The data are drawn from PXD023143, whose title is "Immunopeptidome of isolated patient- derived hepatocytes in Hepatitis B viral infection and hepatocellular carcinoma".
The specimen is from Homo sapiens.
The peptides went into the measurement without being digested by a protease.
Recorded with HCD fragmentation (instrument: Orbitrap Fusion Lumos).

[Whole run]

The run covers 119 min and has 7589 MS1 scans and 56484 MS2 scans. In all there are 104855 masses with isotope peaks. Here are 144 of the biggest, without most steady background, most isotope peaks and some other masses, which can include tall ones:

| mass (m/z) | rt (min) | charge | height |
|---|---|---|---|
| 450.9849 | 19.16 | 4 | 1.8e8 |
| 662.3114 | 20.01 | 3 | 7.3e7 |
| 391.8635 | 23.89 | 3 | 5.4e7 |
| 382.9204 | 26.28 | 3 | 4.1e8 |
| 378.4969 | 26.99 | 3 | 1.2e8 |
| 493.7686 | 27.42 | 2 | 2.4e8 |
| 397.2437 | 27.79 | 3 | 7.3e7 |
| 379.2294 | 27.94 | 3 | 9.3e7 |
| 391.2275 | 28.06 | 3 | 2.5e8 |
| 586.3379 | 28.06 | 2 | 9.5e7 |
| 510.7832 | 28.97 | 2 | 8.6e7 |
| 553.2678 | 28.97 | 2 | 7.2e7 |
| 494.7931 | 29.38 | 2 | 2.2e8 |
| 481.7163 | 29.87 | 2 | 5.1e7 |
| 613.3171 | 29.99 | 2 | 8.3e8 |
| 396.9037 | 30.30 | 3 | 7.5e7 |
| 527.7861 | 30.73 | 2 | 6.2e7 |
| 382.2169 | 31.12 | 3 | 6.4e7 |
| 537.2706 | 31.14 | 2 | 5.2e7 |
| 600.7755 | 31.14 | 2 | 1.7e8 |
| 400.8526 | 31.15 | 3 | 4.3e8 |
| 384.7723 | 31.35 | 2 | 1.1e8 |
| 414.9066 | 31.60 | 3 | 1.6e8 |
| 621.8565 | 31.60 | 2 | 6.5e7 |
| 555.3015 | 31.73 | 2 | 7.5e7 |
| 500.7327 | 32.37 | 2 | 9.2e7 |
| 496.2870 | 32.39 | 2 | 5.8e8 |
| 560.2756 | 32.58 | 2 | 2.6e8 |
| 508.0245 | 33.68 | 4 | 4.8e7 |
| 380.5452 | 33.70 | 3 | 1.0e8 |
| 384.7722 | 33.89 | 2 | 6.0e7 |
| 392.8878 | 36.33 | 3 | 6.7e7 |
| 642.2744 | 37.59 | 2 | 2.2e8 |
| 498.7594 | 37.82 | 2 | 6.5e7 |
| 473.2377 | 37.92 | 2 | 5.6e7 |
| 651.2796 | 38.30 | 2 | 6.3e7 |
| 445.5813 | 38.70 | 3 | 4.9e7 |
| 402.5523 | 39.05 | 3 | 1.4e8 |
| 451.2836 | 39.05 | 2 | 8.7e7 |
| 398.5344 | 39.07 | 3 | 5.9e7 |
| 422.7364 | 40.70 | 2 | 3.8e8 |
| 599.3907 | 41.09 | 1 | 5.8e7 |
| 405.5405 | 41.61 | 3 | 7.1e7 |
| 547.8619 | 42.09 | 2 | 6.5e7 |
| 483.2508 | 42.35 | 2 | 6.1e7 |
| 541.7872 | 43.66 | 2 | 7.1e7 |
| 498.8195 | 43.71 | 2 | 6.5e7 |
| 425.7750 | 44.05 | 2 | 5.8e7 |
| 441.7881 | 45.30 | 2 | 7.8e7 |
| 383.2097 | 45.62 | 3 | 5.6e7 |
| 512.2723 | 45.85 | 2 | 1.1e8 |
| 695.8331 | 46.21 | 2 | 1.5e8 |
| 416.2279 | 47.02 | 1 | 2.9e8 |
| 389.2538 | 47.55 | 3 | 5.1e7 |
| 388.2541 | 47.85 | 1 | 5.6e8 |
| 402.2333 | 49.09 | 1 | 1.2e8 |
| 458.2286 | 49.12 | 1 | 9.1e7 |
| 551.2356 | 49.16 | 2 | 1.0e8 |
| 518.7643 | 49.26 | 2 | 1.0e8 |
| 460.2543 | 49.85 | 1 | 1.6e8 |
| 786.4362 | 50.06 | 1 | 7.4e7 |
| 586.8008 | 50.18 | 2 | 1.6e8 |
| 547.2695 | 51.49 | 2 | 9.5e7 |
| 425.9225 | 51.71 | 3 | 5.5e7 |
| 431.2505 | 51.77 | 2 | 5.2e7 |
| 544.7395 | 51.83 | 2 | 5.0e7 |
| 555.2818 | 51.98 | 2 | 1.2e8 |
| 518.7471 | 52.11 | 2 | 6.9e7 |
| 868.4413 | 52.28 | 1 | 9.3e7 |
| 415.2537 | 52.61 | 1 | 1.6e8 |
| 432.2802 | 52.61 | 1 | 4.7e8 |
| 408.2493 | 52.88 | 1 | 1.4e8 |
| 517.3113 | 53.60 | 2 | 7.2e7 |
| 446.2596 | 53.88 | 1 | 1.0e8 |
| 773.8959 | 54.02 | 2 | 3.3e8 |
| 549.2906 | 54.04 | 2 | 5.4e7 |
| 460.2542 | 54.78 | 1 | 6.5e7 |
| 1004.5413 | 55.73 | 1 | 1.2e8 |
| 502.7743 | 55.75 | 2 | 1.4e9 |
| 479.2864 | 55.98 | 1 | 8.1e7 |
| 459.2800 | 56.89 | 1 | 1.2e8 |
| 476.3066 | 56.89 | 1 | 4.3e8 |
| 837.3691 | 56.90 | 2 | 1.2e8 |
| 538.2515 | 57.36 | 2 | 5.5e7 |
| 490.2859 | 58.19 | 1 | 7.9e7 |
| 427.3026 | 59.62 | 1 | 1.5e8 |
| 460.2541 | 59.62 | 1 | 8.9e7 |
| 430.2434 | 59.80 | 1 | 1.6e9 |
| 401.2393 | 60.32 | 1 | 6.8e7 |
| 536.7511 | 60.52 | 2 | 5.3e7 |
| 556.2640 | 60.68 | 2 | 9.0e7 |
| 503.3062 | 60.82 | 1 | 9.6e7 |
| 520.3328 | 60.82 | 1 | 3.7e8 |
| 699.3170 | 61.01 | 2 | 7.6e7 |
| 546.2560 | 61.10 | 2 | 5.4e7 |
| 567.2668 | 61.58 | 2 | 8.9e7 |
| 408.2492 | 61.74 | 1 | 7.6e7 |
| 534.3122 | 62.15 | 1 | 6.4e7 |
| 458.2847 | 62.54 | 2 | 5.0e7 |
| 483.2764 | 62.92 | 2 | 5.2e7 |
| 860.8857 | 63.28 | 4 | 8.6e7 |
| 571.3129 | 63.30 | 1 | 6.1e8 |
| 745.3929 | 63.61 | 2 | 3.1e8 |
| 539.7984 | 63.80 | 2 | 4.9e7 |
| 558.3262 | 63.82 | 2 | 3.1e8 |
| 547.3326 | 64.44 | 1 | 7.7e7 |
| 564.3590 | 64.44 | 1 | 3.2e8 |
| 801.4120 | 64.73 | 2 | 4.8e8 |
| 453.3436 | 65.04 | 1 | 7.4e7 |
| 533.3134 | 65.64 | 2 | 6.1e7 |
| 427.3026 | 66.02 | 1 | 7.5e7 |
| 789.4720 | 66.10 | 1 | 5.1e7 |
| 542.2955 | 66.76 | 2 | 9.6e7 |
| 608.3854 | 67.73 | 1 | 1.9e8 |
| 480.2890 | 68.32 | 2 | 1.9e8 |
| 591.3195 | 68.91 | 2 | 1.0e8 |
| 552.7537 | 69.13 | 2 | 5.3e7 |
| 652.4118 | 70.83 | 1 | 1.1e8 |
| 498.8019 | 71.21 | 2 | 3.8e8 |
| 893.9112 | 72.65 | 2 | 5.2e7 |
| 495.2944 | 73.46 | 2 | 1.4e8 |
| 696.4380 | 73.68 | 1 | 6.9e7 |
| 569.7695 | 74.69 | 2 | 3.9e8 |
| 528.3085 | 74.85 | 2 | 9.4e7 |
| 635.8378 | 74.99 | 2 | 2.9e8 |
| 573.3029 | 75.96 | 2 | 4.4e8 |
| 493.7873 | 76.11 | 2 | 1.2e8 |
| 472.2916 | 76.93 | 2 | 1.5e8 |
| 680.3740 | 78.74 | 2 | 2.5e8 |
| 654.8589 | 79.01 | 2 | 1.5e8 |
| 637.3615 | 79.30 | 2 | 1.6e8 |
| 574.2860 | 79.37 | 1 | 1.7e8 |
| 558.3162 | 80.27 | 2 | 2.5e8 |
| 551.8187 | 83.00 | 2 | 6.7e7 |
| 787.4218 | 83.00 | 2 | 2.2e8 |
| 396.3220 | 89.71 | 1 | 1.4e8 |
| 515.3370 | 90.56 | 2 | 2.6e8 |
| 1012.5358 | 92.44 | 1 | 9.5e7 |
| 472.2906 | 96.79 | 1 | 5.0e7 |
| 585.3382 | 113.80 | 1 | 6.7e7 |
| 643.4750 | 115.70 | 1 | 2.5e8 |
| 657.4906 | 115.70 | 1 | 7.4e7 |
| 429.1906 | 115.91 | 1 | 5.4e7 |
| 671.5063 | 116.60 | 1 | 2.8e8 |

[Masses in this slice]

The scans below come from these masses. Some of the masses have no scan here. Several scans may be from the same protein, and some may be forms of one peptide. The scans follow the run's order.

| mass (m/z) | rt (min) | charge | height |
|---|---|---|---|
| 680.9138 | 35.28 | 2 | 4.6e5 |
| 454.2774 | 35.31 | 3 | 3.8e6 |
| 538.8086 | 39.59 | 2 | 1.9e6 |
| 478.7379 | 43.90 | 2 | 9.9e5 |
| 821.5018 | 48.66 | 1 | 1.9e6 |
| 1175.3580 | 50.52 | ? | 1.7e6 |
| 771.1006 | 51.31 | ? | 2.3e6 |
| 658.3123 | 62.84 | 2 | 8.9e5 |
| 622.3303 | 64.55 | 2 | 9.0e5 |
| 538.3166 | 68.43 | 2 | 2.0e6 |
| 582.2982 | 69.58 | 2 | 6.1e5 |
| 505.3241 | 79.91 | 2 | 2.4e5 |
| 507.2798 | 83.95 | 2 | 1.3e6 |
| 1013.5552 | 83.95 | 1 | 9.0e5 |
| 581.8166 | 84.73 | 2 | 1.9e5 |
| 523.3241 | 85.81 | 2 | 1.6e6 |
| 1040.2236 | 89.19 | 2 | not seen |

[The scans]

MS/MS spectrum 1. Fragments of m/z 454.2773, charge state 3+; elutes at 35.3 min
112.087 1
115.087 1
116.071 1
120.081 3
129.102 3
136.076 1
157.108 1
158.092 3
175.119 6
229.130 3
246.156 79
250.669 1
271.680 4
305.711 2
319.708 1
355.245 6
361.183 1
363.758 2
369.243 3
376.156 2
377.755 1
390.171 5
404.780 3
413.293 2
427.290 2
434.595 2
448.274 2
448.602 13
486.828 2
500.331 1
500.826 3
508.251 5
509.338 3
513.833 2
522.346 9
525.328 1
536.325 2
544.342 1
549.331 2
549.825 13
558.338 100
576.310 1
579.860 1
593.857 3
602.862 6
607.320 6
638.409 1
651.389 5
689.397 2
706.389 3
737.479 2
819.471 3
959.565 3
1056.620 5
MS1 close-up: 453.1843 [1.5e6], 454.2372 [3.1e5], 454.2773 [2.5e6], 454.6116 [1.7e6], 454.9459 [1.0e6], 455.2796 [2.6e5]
ID: RTKRLVVFDAR
Estimated confidence: 0.99
Source protein: DNA-directed RNA polymerases I, II, and III subunit RPABC4 (POLR2K, P53803)
What each peak is: immonium R-NH3 112.087 | immonium F 120.081 | y1-H2O 157.108 | y1-NH3 158.092 | y1 175.119 | y2-NH3 229.130 | y2 246.156 | b4++ 271.680 | b5-NH3++ 319.708 | y3 361.183 | b6-NH3++ 369.243 | b6++ 377.755 | b7++ 427.290 | parent-H2O+++ 448.274 | parent-NH3+++ 448.602 | b8++ 500.826 | y4 508.251 | b4-NH3 525.328 | b9-H2O++ 549.331 | b9-NH3++ 549.825 | b9++ 558.338 | b10++ 593.857 | y10++ 602.862 | y5 607.320 | b5-NH3 638.409 | y6 706.389 | b6-NH3 737.479 | y7 819.471

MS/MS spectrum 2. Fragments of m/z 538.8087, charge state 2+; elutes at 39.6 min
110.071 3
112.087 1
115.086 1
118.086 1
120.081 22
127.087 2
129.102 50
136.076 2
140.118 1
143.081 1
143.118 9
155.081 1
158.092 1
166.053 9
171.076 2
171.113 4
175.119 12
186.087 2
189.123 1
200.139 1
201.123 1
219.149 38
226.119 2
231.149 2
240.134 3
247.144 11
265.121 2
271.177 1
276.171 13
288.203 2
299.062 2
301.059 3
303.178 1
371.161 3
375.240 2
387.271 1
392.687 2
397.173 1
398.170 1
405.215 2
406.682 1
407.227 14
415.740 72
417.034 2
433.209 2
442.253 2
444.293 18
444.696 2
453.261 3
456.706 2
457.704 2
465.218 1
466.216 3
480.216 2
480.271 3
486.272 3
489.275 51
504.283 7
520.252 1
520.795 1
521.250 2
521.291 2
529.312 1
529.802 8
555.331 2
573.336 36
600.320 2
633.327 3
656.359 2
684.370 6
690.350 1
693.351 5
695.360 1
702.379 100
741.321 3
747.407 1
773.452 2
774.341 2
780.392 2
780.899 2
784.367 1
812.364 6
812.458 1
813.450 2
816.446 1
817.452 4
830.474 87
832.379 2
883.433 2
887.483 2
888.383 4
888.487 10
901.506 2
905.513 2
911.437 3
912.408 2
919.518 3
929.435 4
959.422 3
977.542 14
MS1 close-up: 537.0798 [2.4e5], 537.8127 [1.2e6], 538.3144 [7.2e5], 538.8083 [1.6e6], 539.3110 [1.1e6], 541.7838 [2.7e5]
ID: VFKEEGVLR
Estimated confidence: 0.99
Source protein: Dolichyl-diphosphooligosaccharide--protein glycosyltransferase 48 kDa subunit (DDOST, P39656)
What each peak is: immonium R-NH3 112.087 | immonium F 120.081 | y1-NH3 158.092 | y1 175.119 | a2 219.149 | b2 247.144 | y2-NH3 271.177 | int(FK) 276.171 | y2 288.203 | b3 375.240 | y3 387.271 | int(FKE) 405.215 | y7-NH3++ 407.227 | y7++ 415.740 | y4 444.293 | y8-H2O++ 480.271 | b4-H2O 486.272 | y8++ 489.275 | b4 504.283 | parent-H2O++ 529.802 | y5-H2O 555.331 | y5 573.336 | b5 633.327 | y6-H2O 684.370 | b6 690.350 | y6 702.379 | y7-H2O 812.458 | y7-NH3 813.450 | y7 830.474 | y8 977.542

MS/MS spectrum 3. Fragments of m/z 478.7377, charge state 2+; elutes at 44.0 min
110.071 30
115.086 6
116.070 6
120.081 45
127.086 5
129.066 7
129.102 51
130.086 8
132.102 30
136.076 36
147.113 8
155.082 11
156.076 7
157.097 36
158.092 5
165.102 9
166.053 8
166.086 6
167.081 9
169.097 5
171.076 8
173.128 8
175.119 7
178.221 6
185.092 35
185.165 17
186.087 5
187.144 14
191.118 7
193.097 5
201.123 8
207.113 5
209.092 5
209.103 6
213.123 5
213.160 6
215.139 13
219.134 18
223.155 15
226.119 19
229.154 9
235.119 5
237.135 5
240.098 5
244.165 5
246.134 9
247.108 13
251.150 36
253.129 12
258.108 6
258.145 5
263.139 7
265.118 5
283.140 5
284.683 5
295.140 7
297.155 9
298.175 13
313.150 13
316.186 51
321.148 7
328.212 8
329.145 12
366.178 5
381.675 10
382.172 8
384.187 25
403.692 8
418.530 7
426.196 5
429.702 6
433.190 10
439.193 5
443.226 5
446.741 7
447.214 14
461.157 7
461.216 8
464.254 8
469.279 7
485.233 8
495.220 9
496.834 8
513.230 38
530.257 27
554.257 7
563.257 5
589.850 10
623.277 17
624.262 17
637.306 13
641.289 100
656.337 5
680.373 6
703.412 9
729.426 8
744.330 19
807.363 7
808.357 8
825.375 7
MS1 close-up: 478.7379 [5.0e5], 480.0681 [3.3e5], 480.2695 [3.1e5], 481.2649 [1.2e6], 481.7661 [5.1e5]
ID: SPQAEQPSL
Estimated confidence: 0.99
Source protein: Zinc finger C3HC-type protein 1 (ZC3HC1, Q86WB0)
What each peak is: y1 132.102 | a2 157.097 | b2-H2O 167.081 | b2 185.092 | y2-H2O 201.123 | y2 219.134 | b3-H2O 295.140 | int(PQA) 297.155 | y3-H2O 298.175 | b3 313.150 | y3 316.186 | int(QAE) 329.145 | b4-H2O 366.178 | b4 384.187 | int(PQAE) 426.196 | a5 485.233 | b5-H2O 495.220 | b5 513.230 | int(PQAEQ) 554.257 | b6-H2O 623.277 | b6-NH3 624.262 | b6 641.289 | b8-H2O 807.363 | b8 825.375

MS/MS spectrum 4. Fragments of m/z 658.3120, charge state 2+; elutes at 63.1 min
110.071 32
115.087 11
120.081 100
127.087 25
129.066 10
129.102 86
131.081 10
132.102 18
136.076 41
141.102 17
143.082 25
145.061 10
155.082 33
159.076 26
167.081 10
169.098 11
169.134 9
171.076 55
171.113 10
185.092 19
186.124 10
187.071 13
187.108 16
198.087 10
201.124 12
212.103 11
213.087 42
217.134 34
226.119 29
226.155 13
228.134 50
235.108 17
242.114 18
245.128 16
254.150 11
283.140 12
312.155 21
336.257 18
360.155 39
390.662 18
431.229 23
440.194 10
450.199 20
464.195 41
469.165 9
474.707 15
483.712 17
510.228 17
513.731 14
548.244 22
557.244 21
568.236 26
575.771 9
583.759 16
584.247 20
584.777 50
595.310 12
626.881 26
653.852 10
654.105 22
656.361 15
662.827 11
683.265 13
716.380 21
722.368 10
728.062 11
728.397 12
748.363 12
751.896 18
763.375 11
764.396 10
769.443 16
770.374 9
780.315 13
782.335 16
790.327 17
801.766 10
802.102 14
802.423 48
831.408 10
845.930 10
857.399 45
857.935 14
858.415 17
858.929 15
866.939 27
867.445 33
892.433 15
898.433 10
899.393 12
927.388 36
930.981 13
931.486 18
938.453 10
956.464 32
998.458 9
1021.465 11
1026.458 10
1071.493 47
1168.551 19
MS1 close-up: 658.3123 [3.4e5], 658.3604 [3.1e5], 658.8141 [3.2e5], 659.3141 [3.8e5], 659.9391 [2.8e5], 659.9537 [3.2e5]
ID: FPDVSEDHVSAL
Estimated confidence: 0.99
Source protein: Exocyst complex component 3-like protein (EXOC3L1, Q86VI1)
What each peak is: immonium H 110.071 | immonium F 120.081 | y1 132.102 | a2 217.134 | b2 245.128 | int(PDV) 312.155 | b3 360.155 | b8++ 464.195 | int(SEDH) 469.165 | b9++ 513.731 | b10-H2O++ 548.244 | b10++ 557.244 | y11-H2O++ 575.771 | b11-H2O++ 583.759 | y11++ 584.777 | y7 770.374 | b7 790.327 | y8 857.399 | a8 899.393 | b8 927.388 | y9-H2O 938.453 | y9 956.464 | a9 998.458 | b9 1026.458 | y10 1071.493 | y11 1168.551

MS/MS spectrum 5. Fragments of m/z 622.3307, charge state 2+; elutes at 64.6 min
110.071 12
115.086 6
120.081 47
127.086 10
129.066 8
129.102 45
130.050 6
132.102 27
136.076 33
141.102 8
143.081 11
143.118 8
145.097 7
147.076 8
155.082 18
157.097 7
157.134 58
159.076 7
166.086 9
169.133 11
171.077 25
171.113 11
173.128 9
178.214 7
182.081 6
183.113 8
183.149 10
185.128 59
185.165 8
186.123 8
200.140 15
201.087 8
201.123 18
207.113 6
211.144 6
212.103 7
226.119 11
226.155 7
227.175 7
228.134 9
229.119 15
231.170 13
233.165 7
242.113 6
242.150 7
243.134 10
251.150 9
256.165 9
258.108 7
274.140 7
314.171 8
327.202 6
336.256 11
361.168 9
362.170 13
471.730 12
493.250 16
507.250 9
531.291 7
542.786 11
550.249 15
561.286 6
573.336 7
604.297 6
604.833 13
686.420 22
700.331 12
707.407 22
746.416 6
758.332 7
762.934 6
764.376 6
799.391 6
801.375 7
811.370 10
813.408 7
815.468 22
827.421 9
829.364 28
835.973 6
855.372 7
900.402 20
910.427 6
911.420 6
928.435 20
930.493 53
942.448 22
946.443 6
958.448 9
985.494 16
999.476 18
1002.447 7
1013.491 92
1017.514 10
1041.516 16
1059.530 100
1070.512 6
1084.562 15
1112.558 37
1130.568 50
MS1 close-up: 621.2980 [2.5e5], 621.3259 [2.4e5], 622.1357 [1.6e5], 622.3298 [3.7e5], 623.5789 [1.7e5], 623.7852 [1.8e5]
ID: LAEDELRDAVL
Estimated confidence: 0.99
Source protein: ADP-ribosylation factor 1 (ARF1, P84077) (or a close relative)
What each peak is: y1 132.102 | int(AV-CO) 143.118 | a2 157.134 | int(AV) 171.113 | b2 185.128 | int(AE) 201.087 | y2 231.170 | int(EL) 243.134 | b3 314.171 | b8++ 471.730 | b9++ 507.250 | y5 573.336 | y6 686.420 | y7 815.468 | b7 827.421 | y8 930.493 | b8 942.448 | a9 985.494 | b9 1013.491 | y9-H2O 1041.516 | y9 1059.530 | a10 1084.562 | b10 1112.558 | y10 1130.568

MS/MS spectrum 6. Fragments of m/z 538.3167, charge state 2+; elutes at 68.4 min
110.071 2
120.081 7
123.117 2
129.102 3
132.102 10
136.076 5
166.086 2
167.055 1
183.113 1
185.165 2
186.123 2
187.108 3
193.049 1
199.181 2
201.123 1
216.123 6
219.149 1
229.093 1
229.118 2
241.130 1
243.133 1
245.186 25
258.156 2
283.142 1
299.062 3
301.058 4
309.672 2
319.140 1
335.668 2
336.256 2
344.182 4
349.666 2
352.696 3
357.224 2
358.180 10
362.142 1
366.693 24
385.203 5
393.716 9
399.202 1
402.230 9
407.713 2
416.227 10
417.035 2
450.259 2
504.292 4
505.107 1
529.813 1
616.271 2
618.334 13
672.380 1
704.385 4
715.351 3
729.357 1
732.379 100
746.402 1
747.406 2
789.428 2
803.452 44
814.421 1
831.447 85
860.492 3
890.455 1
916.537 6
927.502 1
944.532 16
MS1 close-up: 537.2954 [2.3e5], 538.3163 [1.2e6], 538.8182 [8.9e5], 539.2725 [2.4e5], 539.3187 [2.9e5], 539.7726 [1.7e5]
ID: TRVFNNVLL
Estimated confidence: 0.99
Source protein: Nck-associated protein 1 (NCKAP1, Q9Y2A7)
What each peak is: immonium F 120.081 | y1 132.102 | int(NN) 229.093 | b2-NH3 241.130 | y2 245.186 | b2 258.156 | b5++ 309.672 | b3 357.224 | b6-NH3++ 358.180 | b6++ 366.693 | b7-NH3++ 407.713 | b7++ 416.227 | b4 504.292 | b5 618.334 | a6 704.385 | b6-NH3 715.351 | b6 732.379 | a7 803.452 | b7-NH3 814.421 | b7 831.447 | a8 916.537 | b8-NH3 927.502 | b8 944.532

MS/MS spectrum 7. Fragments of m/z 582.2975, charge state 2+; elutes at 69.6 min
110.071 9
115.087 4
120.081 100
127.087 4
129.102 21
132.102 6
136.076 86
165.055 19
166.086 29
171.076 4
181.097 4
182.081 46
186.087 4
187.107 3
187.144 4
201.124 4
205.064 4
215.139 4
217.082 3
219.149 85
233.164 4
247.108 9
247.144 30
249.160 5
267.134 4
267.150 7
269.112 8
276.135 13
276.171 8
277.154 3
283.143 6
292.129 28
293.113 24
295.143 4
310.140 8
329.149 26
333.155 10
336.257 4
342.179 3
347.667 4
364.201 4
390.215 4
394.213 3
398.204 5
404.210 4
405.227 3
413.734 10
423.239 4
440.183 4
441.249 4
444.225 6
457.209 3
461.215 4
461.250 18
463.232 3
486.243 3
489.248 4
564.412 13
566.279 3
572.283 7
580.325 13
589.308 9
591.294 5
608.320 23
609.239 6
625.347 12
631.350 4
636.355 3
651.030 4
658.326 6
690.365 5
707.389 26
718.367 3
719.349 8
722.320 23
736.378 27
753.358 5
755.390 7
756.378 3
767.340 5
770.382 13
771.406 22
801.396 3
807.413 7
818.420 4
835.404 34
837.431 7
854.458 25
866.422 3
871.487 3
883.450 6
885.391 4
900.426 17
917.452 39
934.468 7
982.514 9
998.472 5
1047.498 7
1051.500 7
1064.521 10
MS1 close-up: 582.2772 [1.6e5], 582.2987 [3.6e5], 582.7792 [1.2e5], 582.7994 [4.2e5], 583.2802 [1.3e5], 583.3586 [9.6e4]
ID: VFFKNAFQY
Estimated confidence: 0.99
Source protein: Integrator complex subunit 10 (INTS10, Q9NVR2)
What each peak is: immonium F 120.081 | immonium Y 136.076 | y1 182.081 | int(NA) 186.087 | a2 219.149 | b2 247.144 | int(FF-CO) 267.150 | int(FQ) 276.135 | int(FK) 276.171 | y2-H2O 292.129 | y2-NH3 293.113 | int(FF) 295.143 | y2 310.140 | int(NAF) 333.155 | int(FKN) 390.215 | b3 394.213 | int(FFK) 423.239 | y3-NH3 440.183 | y3 457.209 | int(NAFQ) 461.215 | int(FKNA) 461.250 | b5 636.355 | b6-NH3 690.365 | b6 707.389 | y6-NH3 753.358 | y6 770.382 | b7-NH3 837.431 | b7 854.458 | y7-NH3 900.426 | y7 917.452 | b8 982.514 | y8-NH3 1047.498 | y8 1064.521

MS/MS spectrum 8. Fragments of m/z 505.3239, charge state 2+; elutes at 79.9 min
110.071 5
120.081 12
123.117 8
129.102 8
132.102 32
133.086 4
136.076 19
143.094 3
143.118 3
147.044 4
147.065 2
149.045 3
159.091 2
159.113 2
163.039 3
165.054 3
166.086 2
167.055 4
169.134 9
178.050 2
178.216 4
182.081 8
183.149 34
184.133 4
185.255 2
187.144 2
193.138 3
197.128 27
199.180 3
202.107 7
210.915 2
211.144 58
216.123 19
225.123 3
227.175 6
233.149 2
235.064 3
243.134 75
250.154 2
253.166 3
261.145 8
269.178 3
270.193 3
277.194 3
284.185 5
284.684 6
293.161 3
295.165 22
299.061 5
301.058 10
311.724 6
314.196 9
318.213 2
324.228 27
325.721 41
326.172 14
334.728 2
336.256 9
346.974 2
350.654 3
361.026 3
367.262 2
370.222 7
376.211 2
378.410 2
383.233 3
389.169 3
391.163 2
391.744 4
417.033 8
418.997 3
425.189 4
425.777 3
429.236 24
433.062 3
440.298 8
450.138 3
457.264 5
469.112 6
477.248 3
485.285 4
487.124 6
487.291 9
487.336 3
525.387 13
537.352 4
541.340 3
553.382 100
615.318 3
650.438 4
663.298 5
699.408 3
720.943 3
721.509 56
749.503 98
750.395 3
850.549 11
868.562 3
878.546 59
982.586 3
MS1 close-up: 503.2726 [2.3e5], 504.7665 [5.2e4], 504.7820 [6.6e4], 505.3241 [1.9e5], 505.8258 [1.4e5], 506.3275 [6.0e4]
ID: LRVALPVEL
Estimated confidence: 0.99
Source protein: Exocyst complex component 3-like protein (EXOC3L1, Q86VI1)
What each peak is: y1 132.102 | int(PV-CO) 169.134 | int(LP-CO) 183.149 | int(PV) 197.128 | int(LP) 211.144 | y2-H2O 243.134 | b2-NH3 253.166 | y2 261.145 | b2 270.193 | b5++ 277.194 | b6++ 325.721 | int(PVE) 326.172 | b4 440.298 | y4 457.264 | a5 525.387 | b5 553.382 | b6 650.438 | a7 721.509 | b7 749.503 | a8 850.549 | b8 878.546

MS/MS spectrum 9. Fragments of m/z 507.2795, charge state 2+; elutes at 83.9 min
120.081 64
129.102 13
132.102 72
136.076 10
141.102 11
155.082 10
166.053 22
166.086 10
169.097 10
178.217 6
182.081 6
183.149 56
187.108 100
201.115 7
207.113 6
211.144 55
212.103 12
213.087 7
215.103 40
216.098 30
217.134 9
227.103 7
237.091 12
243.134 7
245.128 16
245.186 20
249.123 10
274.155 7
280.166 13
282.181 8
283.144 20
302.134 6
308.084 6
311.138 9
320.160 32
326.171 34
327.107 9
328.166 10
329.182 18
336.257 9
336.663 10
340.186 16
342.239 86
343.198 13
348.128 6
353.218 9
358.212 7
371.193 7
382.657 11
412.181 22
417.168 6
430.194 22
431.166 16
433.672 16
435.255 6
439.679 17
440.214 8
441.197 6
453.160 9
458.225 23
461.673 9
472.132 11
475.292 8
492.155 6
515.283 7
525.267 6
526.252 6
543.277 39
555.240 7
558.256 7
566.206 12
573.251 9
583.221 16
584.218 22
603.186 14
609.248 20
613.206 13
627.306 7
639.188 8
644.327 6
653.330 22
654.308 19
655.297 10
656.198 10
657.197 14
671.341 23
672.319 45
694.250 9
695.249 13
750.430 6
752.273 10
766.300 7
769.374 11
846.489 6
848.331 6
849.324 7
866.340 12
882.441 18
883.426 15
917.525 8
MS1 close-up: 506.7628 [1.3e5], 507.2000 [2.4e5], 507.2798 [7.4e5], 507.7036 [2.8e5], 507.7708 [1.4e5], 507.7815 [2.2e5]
ID: DVSQLEPLL
Estimated confidence: 0.98
Source protein: Exocyst complex component 3-like protein (EXOC3L1, Q86VI1)
What each peak is: y1 132.102 | a2 187.108 | b2 215.103 | y2 245.186 | b3 302.134 | int(SQL) 329.182 | int(LEP) 340.186 | y3 342.239 | int(QLE) 371.193 | b4-H2O 412.181 | b4 430.194 | int(SQLE) 458.225 | a5 515.283 | b5-H2O 525.267 | b5-NH3 526.252 | b5 543.277 | a6 644.327 | b6-H2O 654.308 | b6-NH3 655.297 | b6 672.319 | b7 769.374

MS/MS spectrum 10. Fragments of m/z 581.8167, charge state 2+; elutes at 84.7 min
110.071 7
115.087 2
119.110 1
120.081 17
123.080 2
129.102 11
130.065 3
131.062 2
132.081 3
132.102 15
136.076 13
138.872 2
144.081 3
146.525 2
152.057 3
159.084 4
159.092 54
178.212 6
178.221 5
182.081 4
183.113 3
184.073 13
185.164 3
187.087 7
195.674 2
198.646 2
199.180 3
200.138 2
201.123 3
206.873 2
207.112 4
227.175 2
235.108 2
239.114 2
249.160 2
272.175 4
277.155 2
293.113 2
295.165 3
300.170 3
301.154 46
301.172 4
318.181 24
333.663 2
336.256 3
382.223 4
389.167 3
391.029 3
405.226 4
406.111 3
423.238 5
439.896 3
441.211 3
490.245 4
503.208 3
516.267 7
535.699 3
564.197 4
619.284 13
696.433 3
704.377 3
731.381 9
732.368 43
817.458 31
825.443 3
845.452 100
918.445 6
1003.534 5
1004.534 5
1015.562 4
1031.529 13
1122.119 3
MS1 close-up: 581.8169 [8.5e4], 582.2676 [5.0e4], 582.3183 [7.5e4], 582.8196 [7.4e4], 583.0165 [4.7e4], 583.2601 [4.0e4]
ID: FARDEIIWL
Estimated confidence: 0.99
Source protein: Nck-associated protein 1 (NCKAP1, Q9Y2A7)
What each peak is: immonium F 120.081 | y1 132.102 | immonium W 159.092 | int(II-CO) 199.180 | int(II) 227.175 | y2-H2O 300.170 | y2 318.181 | b4 490.245 | b8++ 516.267 | b5 619.284 | a6 704.377 | b6 732.368 | a7 817.458 | b7 845.452 | a8 1003.534 | a8 isotope 1004.534 | y8 1015.562 | b8 1031.529

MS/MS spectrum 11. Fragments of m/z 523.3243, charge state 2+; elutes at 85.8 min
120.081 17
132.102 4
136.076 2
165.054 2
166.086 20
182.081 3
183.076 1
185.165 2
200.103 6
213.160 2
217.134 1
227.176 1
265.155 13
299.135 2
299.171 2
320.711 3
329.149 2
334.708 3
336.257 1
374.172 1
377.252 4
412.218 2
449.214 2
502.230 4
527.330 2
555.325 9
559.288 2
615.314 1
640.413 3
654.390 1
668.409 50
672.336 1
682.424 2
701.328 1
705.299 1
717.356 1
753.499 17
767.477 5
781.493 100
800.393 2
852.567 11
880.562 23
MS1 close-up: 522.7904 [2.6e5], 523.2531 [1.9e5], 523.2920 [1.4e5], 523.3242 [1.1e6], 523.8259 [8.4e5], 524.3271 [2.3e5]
ID: LRDAVLLVF
Estimated confidence: 0.99
Source protein: ADP-ribosylation factor 1 (ARF1, P84077) (or a close relative)
What each peak is: immonium F 120.081 | y1 166.086 | int(VL-CO) 185.165 | int(VL) 213.160 | int(LL) 227.176 | y2 265.155 | b6++ 334.708 | a5 527.330 | b5 555.325 | a6 640.413 | b6 668.409 | a7 753.499 | b7 781.493 | a8 852.567 | b8 880.562

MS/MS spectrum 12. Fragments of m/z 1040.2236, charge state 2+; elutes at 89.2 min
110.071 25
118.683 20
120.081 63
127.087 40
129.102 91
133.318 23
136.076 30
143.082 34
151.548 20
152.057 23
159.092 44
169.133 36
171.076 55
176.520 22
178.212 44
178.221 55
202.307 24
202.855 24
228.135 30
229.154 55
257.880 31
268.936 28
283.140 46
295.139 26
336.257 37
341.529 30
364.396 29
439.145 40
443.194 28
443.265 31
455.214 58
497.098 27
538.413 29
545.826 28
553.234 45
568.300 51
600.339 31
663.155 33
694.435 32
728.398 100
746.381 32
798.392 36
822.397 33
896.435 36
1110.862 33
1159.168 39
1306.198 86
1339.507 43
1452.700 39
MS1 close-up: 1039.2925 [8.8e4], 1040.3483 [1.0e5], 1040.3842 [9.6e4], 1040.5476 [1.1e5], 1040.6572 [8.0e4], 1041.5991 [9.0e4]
ID: no reliable match

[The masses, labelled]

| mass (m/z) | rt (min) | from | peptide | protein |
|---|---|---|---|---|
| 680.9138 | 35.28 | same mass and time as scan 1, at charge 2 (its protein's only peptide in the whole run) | RTKRLVVFDAR | POLR2K (rests on one peptide) |
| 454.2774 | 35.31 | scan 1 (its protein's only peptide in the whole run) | RTKRLVVFDAR | POLR2K (rests on one peptide) |
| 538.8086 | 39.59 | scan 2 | VFKEEGVLR | DDOST |
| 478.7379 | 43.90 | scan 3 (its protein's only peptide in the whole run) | SPQAEQPSL | ZC3HC1 (rests on one peptide) |
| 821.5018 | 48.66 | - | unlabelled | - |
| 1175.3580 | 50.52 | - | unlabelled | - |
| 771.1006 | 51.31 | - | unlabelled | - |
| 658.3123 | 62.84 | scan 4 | FPDVSEDHVSAL | EXOC3L1 |
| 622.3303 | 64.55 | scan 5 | LAEDELRDAVL | ARF1 (or a close relative) |
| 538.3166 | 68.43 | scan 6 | TRVFNNVLL | NCKAP1 |
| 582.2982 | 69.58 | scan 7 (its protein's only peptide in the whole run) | VFFKNAFQY | INTS10 (rests on one peptide) |
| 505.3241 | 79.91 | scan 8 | LRVALPVEL | EXOC3L1 |
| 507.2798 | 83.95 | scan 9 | DVSQLEPLL | EXOC3L1 |
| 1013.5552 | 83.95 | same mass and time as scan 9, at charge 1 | DVSQLEPLL | EXOC3L1 |
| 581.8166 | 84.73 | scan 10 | FARDEIIWL | NCKAP1 |
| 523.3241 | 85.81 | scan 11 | LRDAVLLVF | ARF1 (or a close relative) |
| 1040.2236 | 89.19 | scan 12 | unlabelled | - |

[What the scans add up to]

- Scans 4, 8 and 9: 3 peptides of Exocyst complex component 3-like protein (EXOC3L1, Q86VI1). These scans cover residues 279-287, 361-369 and 673-684 of its 746 residues.
- Scans 5 and 11: 2 peptides of ADP-ribosylation factor 1 (ARF1, P84077). These scans cover residues 111-124 of its 181 residues. Each could also come from a close relative.
- Scans 6 and 10: 2 peptides of Nck-associated protein 1 (NCKAP1, Q9Y2A7). These scans cover residues 377-385 and 762-770 of its 1128 residues.